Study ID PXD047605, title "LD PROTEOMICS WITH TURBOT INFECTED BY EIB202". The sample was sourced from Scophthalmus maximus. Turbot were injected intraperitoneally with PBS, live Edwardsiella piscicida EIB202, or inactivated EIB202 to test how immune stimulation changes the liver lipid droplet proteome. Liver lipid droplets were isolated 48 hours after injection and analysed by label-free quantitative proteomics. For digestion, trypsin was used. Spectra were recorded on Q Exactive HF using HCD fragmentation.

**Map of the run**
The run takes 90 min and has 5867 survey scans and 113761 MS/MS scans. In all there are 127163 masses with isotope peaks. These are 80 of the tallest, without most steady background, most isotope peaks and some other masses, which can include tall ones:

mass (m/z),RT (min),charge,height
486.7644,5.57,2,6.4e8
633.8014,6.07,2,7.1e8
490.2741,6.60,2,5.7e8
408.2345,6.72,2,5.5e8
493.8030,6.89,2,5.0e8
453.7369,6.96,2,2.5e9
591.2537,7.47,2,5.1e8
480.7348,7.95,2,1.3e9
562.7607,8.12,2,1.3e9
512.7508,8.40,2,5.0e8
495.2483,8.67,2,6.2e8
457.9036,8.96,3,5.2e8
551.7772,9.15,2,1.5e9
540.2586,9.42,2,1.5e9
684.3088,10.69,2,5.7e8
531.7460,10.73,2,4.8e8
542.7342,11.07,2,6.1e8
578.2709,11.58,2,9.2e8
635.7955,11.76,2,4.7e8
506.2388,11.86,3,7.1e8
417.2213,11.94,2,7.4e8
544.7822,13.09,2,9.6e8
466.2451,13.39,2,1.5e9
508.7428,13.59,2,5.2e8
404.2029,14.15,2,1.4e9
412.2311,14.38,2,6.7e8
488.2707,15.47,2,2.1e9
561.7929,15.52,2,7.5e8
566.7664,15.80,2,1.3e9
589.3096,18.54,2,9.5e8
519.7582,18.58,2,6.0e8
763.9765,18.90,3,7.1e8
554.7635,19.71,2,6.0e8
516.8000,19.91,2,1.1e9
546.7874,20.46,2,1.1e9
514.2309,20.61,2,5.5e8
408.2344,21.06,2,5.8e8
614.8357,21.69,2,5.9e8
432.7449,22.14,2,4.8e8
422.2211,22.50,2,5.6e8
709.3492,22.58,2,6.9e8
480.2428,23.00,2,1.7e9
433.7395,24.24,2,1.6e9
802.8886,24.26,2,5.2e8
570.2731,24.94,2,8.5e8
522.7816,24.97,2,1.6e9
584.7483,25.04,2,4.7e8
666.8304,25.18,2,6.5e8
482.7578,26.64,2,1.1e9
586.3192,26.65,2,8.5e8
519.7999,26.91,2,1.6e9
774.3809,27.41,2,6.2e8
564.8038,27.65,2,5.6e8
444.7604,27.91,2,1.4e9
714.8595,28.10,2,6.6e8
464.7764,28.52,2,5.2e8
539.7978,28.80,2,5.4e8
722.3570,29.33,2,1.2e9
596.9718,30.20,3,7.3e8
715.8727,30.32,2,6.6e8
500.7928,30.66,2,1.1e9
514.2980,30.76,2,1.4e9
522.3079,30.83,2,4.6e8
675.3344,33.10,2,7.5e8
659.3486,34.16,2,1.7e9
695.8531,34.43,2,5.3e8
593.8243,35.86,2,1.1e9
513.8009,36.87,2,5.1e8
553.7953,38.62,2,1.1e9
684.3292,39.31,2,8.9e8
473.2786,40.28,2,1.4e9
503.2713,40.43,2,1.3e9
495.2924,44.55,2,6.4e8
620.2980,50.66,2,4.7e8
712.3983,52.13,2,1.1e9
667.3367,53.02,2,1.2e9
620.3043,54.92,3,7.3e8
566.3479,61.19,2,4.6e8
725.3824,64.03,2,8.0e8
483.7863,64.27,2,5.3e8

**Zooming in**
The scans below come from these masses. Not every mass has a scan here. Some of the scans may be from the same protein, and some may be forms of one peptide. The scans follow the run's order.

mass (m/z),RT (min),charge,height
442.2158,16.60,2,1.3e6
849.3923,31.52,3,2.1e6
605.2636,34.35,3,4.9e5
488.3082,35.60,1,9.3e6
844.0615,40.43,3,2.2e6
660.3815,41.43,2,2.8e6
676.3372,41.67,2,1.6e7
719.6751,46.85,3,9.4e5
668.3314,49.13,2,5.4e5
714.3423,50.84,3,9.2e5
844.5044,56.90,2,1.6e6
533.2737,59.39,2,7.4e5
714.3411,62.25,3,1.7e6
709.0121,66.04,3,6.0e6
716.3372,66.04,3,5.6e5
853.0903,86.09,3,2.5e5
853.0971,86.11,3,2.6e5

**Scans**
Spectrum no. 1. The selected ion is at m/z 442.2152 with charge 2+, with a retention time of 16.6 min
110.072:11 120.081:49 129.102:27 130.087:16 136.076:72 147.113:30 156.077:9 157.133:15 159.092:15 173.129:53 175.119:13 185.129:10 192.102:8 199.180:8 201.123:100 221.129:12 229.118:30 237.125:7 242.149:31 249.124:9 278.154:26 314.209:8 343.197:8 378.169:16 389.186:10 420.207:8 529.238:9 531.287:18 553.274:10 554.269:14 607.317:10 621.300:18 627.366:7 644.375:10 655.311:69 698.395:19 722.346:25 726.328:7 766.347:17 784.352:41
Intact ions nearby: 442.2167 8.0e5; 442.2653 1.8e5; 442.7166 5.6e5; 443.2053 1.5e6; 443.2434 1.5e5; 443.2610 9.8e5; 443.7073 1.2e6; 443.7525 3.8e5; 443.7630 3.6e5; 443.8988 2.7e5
Marked peaks:
| m/z | ion |
|---|---|
| 120.081 | Imm-F |
| 129.102 | y1-H2O |
| 130.087 | y1-NH3 |
| 147.113 | y1 |
| 201.123 | a2 |
| 221.129 | int TF-CO |
| 229.118 | b2 |
| 249.124 | int TF |
| 278.154 | y2 |
| 378.169 | int ETF |
| 389.186 | y3-H2O |
| 554.269 | y4 |
| 655.311 | y5 |
| 766.347 | y6-H2O |
| 784.352 | y6 |
Proposed sequence: VETFEMK
Certainty: 90%
Runners-up: none

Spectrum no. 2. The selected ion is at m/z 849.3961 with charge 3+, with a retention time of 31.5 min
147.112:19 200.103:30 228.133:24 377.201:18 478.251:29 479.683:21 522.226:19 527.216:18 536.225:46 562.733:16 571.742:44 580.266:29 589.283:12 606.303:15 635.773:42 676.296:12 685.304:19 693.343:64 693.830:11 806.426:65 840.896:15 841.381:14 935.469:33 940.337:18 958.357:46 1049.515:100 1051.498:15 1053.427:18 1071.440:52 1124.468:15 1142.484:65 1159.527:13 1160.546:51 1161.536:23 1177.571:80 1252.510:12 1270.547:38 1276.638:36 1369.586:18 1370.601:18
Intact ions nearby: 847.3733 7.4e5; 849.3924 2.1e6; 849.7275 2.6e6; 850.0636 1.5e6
Marked peaks:
| m/z | ion |
|---|---|
| 147.112 | y1 |
| 200.103 | int QA |
| 228.133 | int QV |
| 377.201 | y3 |
| 478.251 | y4 |
| 479.683 | b8^2 |
| 527.216 | b9-H2O^2 |
| 536.225 | b9^2 |
| 562.733 | b10-H2O^2 |
| 571.742 | b10^2 |
| 589.283 | y10^2 |
| 635.773 | b11^2 |
| 676.296 | b12-H2O^2 |
| 685.304 | b12^2 |
| 693.343 | y6 |
| 806.426 | y7 |
| 935.469 | y8 |
| 958.357 | b8 |
| 1049.515 | y9 |
| 1053.427 | b9-H2O |
| 1071.440 | b9 |
| 1124.468 | b10-H2O |
| 1142.484 | b10 |
| 1160.546 | y10-NH3 |
| 1177.571 | y10 |
| 1270.547 | b11 |
| 1276.638 | y11 |
Proposed sequence: ESQAHM[+15.9949]EELAQVQNELSQTTEK
Certainty: 99%
Runners-up: none

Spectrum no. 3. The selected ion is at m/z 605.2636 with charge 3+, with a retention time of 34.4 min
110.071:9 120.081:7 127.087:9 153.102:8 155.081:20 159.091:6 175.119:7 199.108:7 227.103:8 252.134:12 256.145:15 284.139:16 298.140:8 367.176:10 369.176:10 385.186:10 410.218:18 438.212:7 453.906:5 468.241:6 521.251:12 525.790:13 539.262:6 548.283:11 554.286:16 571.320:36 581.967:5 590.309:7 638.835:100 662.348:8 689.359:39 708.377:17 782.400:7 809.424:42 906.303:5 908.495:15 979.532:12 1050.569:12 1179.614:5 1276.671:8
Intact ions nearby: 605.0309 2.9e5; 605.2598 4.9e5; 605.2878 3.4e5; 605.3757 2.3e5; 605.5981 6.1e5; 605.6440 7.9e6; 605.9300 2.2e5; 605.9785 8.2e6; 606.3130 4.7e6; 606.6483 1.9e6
Marked peaks:
| m/z | ion |
|---|---|
| 110.071 | Imm-H |
| 120.081 | Imm-F |
| 175.119 | y1 |
| 662.348 | y6 |
| 809.424 | y7 |
| 906.303 | b7 |
| 908.495 | y8 |
Proposed sequence: NSHC[+57.0215]YDEVFSLDATR
Certainty: 90%
Runners-up: none

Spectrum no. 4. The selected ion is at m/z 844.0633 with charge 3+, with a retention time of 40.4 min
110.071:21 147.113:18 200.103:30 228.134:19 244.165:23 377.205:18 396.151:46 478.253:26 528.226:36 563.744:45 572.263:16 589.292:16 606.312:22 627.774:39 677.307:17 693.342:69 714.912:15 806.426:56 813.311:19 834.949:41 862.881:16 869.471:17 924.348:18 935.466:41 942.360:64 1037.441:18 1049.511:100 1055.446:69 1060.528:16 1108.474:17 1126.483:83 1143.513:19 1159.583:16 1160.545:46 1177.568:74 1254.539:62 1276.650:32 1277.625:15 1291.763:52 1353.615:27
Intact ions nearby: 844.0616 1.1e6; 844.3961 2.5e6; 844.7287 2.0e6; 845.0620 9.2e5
Relative to scan 2, the neutral mass is about 16.00 Da lighter. Recurring here: that scan's y4, y6, y7, y8, y9, y10, y10^2 and y11. Moved by the same mass, divided by the ion's charge: that scan's b8 to 942.360, b9 to 1055.446, b9^2 to 528.226, b10 to 1126.483, b10^2 to 563.744.
Marked peaks:
| m/z | ion |
|---|---|
| 110.071 | Imm-H |
| 147.113 | y1 |
| 200.103 | int QA |
| 228.134 | int QV |
| 377.205 | y3 |
| 478.253 | y4 |
| 528.226 | b9^2 |
| 563.744 | b10^2 |
| 589.292 | y10^2 |
| 606.312 | y5 |
| 627.774 | b11^2 |
| 677.307 | b12^2 |
| 693.342 | y6 |
| 806.426 | y7 |
| 813.311 | b7 |
| 862.881 | b15^2 |
| 924.348 | b8-H2O |
| 935.466 | y8 |
| 942.360 | b8 |
| 1037.441 | b9-H2O |
| 1049.511 | y9 |
| 1055.446 | b9 |
| 1108.474 | b10-H2O |
| 1126.483 | b10 |
| 1160.545 | y10-NH3 |
| 1177.568 | y10 |
| 1254.539 | b11 |
| 1276.650 | y11 |
| 1353.615 | b12 |
Proposed sequence: ESQAHMEELAQVQNELSQTTEK
Certainty: 99%
Runners-up: none

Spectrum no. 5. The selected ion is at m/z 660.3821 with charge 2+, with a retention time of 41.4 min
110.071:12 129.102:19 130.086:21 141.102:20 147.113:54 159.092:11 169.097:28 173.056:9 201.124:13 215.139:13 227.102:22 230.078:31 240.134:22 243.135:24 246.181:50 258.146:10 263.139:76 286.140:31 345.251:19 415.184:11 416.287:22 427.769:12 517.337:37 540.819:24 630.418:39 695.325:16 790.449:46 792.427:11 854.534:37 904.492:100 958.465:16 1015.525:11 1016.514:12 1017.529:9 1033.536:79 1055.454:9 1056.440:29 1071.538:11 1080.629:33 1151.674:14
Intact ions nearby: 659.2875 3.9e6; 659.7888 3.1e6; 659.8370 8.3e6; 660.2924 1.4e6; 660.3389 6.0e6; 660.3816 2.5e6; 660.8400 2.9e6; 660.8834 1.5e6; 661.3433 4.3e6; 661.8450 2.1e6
Marked peaks:
| m/z | ion |
|---|---|
| 129.102 | y1-H2O |
| 130.086 | y1-NH3 |
| 141.102 | a2 |
| 147.113 | y1 |
| 169.097 | b2 |
| 240.134 | b3 |
| 246.181 | y2 |
| 427.769 | y8^2 |
| 540.819 | y10^2 |
| 854.534 | y8 |
| 1080.629 | y10 |
| 1151.674 | y11 |
Proposed sequence: APAPEPVLAVEVK
Certainty: 85%
Runners-up: none

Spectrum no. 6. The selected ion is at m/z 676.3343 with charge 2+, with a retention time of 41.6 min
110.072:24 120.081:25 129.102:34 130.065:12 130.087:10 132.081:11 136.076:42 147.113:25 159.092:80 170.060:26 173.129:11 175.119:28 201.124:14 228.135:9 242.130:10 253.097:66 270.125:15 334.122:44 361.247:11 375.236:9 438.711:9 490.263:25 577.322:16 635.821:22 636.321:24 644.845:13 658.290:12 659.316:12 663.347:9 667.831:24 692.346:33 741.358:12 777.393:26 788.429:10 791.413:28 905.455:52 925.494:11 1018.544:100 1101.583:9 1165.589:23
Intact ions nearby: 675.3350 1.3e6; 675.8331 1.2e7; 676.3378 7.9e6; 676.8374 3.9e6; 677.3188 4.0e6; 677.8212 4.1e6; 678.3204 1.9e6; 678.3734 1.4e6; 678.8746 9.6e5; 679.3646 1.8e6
Marked peaks:
| m/z | ion |
|---|---|
| 129.102 | y1-H2O |
| 130.087 | y1-NH3 |
| 147.113 | y1 |
| 159.092 | Imm-W |
| 228.135 | int LN |
| 270.125 | b2-CH4SO |
| 334.122 | b2 |
| 361.247 | y3 |
| 577.322 | y5 |
| 692.346 | y6 |
| 791.413 | y7 |
| 905.455 | y8 |
| 1018.544 | y9 |
| 1101.583 | y10-CH4SO |
| 1165.589 | y10 |
Proposed sequence: WM[+15.9949]LNVDSETLK
Certainty: 99%
Runners-up: none

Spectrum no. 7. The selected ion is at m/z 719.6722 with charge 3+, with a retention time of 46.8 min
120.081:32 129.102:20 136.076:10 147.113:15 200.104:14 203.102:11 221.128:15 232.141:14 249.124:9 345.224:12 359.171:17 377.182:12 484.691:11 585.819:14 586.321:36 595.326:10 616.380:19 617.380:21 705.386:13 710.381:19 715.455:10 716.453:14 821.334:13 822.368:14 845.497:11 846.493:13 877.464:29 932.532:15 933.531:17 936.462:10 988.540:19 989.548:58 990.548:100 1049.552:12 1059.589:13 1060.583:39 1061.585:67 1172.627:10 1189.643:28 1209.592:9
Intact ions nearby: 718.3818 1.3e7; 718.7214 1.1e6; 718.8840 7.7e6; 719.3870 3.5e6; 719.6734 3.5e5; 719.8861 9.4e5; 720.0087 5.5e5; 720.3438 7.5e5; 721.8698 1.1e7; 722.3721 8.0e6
Marked peaks:
| m/z | ion |
|---|---|
| 129.102 | y1-H2O |
| 147.113 | y1 |
| 586.321 | y11-H2O^2 |
| 595.326 | y11^2 |
| 821.334 | b7 |
| 877.464 | y8 |
| 990.548 | y9 |
| 1172.627 | y11-NH3 |
| 1189.643 | y11 |
Proposed sequence: M[+15.9949]TTDENIM[+15.9949]AQLTALQSETK
Certainty: 90%
Runners-up: none

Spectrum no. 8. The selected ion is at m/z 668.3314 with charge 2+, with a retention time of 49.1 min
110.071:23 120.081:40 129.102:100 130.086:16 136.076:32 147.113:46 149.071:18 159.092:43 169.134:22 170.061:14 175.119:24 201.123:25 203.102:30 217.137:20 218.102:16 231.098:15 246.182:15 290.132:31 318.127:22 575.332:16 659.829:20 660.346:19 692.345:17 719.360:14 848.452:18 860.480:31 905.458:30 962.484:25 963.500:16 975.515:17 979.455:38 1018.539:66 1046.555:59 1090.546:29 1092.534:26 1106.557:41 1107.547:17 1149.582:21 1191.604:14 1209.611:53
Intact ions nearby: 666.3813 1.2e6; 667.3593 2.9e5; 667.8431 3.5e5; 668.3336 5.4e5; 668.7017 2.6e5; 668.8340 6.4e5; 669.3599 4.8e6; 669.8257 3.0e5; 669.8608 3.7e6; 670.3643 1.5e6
Compared with scan 6, this peptide measures about 16.01 Da lighter. Shared peaks include that scan's y1, y6, y8 and y9. Moved by the same mass: that scan's y10 to 1149.582.
Marked peaks:
| m/z | ion |
|---|---|
| 129.102 | y1-H2O |
| 130.086 | y1-NH3 |
| 147.113 | y1 |
| 159.092 | Imm-W |
| 290.132 | a2 |
| 318.127 | b2 |
| 692.345 | y6 |
| 905.458 | y8 |
| 1018.539 | y9 |
| 1149.582 | y10 |
Proposed sequence: WMLNVDSETLK
Certainty: 99%
Runners-up: none

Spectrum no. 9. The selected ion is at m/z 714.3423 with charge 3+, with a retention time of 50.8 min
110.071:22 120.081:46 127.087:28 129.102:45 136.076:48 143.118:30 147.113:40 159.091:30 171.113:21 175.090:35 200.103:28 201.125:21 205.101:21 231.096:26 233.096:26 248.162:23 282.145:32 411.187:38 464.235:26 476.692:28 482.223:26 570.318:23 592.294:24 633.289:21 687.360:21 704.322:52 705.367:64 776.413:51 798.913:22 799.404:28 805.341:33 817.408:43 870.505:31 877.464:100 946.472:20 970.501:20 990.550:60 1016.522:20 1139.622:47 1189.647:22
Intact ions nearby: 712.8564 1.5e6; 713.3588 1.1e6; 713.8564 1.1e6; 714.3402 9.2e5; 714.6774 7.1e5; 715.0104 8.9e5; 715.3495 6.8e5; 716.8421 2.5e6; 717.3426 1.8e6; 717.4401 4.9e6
Compared with scan 7, the neutral mass is about 15.99 Da lighter. The peaks in common include that scan's y1, y8, y9 and y11. Shifted by that mass: that scan's b7 to 805.341.
Marked peaks:
| m/z | ion |
|---|---|
| 129.102 | y1-H2O |
| 147.113 | y1 |
| 205.101 | a2 |
| 233.096 | b2 |
| 248.162 | y2 |
| 464.235 | y4 |
| 592.294 | y5 |
| 687.360 | y6-H2O |
| 776.413 | y7 |
| 805.341 | b7 |
| 877.464 | y8 |
| 990.550 | y9 |
| 1189.647 | y11 |
Proposed sequence: MTTDENIM[+15.9949]AQLTALQSETK
Certainty: 99%
Runners-up: none

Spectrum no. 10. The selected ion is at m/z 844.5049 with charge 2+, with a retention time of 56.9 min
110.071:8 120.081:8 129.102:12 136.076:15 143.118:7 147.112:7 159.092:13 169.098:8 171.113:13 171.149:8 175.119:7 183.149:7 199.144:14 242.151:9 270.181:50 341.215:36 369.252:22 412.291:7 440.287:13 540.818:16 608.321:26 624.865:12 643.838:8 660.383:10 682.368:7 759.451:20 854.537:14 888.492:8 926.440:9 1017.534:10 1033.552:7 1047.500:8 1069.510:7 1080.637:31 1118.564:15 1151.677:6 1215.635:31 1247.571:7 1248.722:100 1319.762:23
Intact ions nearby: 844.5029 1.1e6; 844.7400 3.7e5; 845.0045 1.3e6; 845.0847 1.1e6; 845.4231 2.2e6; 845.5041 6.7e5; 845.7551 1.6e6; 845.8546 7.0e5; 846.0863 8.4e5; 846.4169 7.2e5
Relative to scan 5, this peptide measures about 368.25 Da heavier. Shared peaks include that scan's y1, y8, y10, y10^2 and y11.
Marked peaks:
| m/z | ion |
|---|---|
| 129.102 | y1-H2O |
| 143.118 | int VA-CO |
| 147.112 | y1 |
| 169.098 | int AP |
| 171.113 | int VA |
| 171.149 | a2 |
| 199.144 | b2 |
| 242.151 | int AVA |
| 270.181 | b3 |
| 369.252 | b4 |
| 412.291 | a5 |
| 440.287 | b5 |
| 540.818 | y10^2 |
| 624.865 | y12^2 |
| 660.383 | y13^2 |
| 854.537 | y8 |
| 1080.637 | y10 |
| 1151.677 | y11 |
| 1248.722 | y12 |
| 1319.762 | y13 |
Proposed sequence: VVAVAPAPEPVLAVEVK
Certainty: 99%
Runners-up: none

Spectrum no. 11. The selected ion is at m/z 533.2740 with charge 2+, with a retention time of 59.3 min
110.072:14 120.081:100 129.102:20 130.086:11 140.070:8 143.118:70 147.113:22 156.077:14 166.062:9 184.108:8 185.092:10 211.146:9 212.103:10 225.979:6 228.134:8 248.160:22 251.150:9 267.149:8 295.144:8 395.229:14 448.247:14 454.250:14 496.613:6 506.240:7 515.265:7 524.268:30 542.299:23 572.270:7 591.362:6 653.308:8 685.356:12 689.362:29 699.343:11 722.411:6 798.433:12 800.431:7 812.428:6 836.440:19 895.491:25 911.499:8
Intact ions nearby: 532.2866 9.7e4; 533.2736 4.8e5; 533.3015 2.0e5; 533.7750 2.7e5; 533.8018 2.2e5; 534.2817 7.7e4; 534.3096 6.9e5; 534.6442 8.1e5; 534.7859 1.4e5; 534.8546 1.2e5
Marked peaks:
| m/z | ion |
|---|---|
| 120.081 | Imm-F |
| 129.102 | y1-H2O |
| 130.086 | y1-NH3 |
| 147.113 | y1 |
| 212.103 | b2-H2O |
| 248.160 | y2 |
| 267.149 | int FF-CO |
| 295.144 | int FF |
| 395.229 | y3 |
| 506.240 | b4-H2O |
| 524.268 | prec-H2O^2 |
| 542.299 | y4 |
| 653.308 | b5-H2O |
| 689.362 | y5 |
| 836.440 | y6 |
Proposed sequence: QTFFFFTK
Certainty: 99%
Runners-up: none

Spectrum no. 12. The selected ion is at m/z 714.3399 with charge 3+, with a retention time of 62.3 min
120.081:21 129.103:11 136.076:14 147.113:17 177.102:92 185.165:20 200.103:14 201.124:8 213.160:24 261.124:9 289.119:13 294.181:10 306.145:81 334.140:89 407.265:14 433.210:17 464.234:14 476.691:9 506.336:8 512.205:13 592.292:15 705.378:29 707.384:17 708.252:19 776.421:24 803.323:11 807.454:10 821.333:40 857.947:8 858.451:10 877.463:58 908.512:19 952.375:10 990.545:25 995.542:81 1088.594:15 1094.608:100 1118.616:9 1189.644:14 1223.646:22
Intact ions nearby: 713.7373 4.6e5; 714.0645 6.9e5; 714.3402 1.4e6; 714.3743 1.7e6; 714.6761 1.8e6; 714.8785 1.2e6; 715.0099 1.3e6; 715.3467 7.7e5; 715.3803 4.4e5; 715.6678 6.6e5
The same precursor as scan 9, but 11 min later. A modification may sit on another residue here, which would move the fragments between the two sites. Shared peaks include that scan's y1, y4, y5, y7, y8, y9 and y11.
Marked peaks:
| m/z | ion |
|---|---|
| 129.103 | y1-H2O |
| 147.113 | y1 |
| 464.234 | y4 |
| 592.292 | y5 |
| 705.378 | y6 |
| 708.252 | b6 |
| 776.421 | y7 |
| 803.323 | b7-H2O |
| 821.333 | b7 |
| 877.463 | y8 |
| 952.375 | b8 |
| 990.545 | y9 |
| 1118.616 | y10 |
| 1189.644 | y11 |
Proposed sequence: M[+15.9949]TTDENIMAQLTALQSETK
Certainty: 99%
Runners-up: none

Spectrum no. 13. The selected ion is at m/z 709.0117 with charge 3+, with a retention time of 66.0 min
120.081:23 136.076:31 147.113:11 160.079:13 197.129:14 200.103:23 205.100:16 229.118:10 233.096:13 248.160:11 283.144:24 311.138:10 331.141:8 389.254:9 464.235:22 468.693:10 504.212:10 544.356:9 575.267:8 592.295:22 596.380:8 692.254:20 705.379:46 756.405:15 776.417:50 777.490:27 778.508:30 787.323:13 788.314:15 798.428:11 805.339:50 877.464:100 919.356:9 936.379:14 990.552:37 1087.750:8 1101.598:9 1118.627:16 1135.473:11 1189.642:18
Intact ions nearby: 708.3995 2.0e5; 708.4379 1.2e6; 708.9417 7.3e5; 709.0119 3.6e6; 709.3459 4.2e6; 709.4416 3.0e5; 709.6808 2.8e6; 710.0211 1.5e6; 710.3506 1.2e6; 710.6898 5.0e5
Relative to scan 12, the neutral mass is about 15.98 Da lighter. Shared peaks include scan 12's y1, y4, y5, y6, y7, y8, y9 and y11. Shifted by that mass: that scan's b6 to 692.254, b7 to 805.339, b8 to 936.379.
Marked peaks:
| m/z | ion |
|---|---|
| 147.113 | y1 |
| 200.103 | int AQ |
| 205.100 | a2 |
| 233.096 | b2 |
| 248.160 | y2 |
| 331.141 | int MAQ |
| 464.235 | y4 |
| 575.267 | y5-NH3 |
| 592.295 | y5 |
| 692.254 | b6 |
| 705.379 | y6 |
| 776.417 | y7 |
| 787.323 | b7-H2O |
| 788.314 | b7-NH3 |
| 805.339 | b7 |
| 877.464 | y8 |
| 919.356 | b8-NH3 |
| 936.379 | b8 |
| 990.552 | y9 |
| 1135.473 | b10 |
| 1189.642 | y11 |
Proposed sequence: MTTDENIMAQLTALQSETK
Certainty: 99%
Runners-up: none

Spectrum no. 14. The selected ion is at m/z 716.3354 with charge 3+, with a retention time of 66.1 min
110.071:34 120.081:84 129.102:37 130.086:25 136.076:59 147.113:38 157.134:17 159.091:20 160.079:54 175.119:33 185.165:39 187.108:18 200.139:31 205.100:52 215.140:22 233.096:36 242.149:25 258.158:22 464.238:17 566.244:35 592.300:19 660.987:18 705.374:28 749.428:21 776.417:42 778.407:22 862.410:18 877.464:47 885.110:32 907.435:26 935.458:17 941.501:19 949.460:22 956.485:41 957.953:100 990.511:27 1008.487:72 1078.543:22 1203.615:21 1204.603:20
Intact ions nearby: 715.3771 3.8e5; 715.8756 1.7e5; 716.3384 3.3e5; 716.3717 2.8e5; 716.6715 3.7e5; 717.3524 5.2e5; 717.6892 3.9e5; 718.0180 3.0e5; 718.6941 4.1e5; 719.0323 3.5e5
Compared with scan 13, this peptide measures about 21.97 Da heavier. The peaks in common include scan 13's b2, y1, y4, y5, y6, y7 and y8.
Marked peaks:
| m/z | ion |
|---|---|
| 129.102 | y1-H2O |
| 130.086 | y1-NH3 |
| 147.113 | y1 |
| 205.100 | a2 |
| 233.096 | b2 |
| 464.238 | y4 |
| 592.300 | y5 |
| 705.374 | y6 |
| 776.417 | y7 |
| 877.464 | y8 |
| 907.435 | y16^2 |
| 949.460 | y17-NH3^2 |
| 957.953 | y17^2 |
| 1008.487 | y18^2 |
Proposed sequence: MTTDENIMAQLTALQSETK + a sodium ion in place of a proton (+21.982 Da) (site open)
Certainty: 90%
Runners-up: none

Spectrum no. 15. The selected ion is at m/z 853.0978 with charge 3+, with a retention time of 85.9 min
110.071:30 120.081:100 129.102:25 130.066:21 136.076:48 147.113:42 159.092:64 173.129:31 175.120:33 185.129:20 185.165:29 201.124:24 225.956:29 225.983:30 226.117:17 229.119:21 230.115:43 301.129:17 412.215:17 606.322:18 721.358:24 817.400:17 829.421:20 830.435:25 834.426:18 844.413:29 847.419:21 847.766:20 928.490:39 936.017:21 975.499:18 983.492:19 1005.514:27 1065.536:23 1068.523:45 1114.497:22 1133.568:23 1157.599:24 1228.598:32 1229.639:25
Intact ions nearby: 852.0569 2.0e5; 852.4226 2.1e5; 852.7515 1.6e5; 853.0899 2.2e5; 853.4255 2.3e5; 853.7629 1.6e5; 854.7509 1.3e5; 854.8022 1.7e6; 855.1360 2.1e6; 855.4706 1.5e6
Marked peaks:
| m/z | ion |
|---|---|
| 120.081 | Imm-F |
| 129.102 | y1-H2O |
| 147.113 | y1 |
| 159.092 | Imm-W |
| 301.129 | int WGG |
| 606.322 | y5 |
| 721.358 | y6 |
| 817.400 | y7-NH3 |
| 829.421 | b9 |
| 834.426 | y7 |
| 928.490 | b10 |
| 1068.523 | y9 |
| 1228.598 | b13 |
Proposed sequence: APQLGGSFAVWGGLFSM[+15.9949]IDC[+57.0215]SLVK at M+1
Certainty: 90%
Runners-up: none

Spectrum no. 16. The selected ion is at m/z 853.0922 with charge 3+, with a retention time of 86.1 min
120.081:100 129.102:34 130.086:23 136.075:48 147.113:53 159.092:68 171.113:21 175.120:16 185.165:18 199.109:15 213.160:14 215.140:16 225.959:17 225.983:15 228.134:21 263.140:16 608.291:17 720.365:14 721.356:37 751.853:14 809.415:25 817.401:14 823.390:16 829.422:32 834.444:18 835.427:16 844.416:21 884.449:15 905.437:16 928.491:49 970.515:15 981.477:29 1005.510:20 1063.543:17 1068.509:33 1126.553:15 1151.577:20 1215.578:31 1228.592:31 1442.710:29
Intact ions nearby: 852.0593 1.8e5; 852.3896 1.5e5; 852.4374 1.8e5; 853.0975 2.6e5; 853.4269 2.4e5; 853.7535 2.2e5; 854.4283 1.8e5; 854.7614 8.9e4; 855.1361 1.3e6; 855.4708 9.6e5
Marked peaks:
| m/z | ion |
|---|---|
| 120.081 | Imm-F |
| 129.102 | y1-H2O |
| 130.086 | y1-NH3 |
| 147.113 | y1 |
| 159.092 | Imm-W |
| 171.113 | int LG |
| 185.165 | int LV-CO |
| 213.160 | int LV |
| 215.140 | y4-NH3^2 |
| 228.134 | int LGG |
| 608.291 | y10^2 |
| 721.356 | y6 |
| 829.422 | b9 |
| 834.444 | y7 |
| 928.491 | b10 |
| 981.477 | y8 |
| 1068.509 | y9 |
| 1151.577 | y10-CH4SO |
| 1215.578 | y10 |
| 1442.710 | y13 |
Proposed sequence: APQLGGSFAVWGGLFSM[+15.9949]IDC[+57.0215]SLVK at M+1
Certainty: 90%
Runners-up: none

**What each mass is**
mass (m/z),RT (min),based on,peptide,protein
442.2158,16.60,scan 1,VETFEMK,Zgc:162698 (A0A8D2ZUK4)
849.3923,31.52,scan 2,ESQAHM[+15.9949]EELAQVQNELSQTTEK,a variant or close relative of rrbp1a
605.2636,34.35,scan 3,NSHC[+57.0215]YDEVFSLDATR,Zgc:162698 (A0A8D2ZUK4)
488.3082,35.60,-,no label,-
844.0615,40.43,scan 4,ESQAHMEELAQVQNELSQTTEK,a variant or close relative of rrbp1a
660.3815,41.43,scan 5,APAPEPVLAVEVK,rrbp1a
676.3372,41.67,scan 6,WM[+15.9949]LNVDSETLK,Zgc:162698 (A0A8D2ZUK4)
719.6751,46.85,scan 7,M[+15.9949]TTDENIM[+15.9949]AQLTALQSETK,a variant or close relative of rrbp1a
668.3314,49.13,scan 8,WMLNVDSETLK,Zgc:162698 (A0A8D2ZUK4)
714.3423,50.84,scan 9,MTTDENIM[+15.9949]AQLTALQSETK,a variant or close relative of rrbp1a
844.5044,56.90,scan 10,VVAVAPAPEPVLAVEVK,rrbp1a
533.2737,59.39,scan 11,QTFFFFTK,Zgc:162698 (A0A8D2ZUK4)
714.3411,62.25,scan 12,M[+15.9949]TTDENIMAQLTALQSETK,a variant or close relative of rrbp1a
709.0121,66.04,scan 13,MTTDENIMAQLTALQSETK,a variant or close relative of rrbp1a
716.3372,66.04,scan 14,MTTDENIMAQLTALQSETK + a sodium ion in place of a proton (+21.982 Da) (site open),a variant or close relative of rrbp1a
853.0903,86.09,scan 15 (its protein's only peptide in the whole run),APQLGGSFAVWGGLFSM[+15.9949]IDC[+57.0215]SLVK at M+1,Leiomodin-1 (A0A6A4SP93) (rests on one peptide)
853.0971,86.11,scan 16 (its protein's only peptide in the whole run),APQLGGSFAVWGGLFSM[+15.9949]IDC[+57.0215]SLVK at M+1,Leiomodin-1 (A0A6A4SP93) (rests on one peptide)

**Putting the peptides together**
- Scans 1, 3, 6, 8 and 11: 4 peptides of Zgc:162698 (zgc:162698, A0A8D2ZUK4). These scans cover residues 40-50, 52-59, 92-106 and 146-152 of its 601 residues.
- Scans 2, 4, 5, 7, 9, 10, 12, 13 and 14: 4 peptides of Ribosome binding protein 1a (rrbp1a, A0A8D3AB82) or of its close relatives.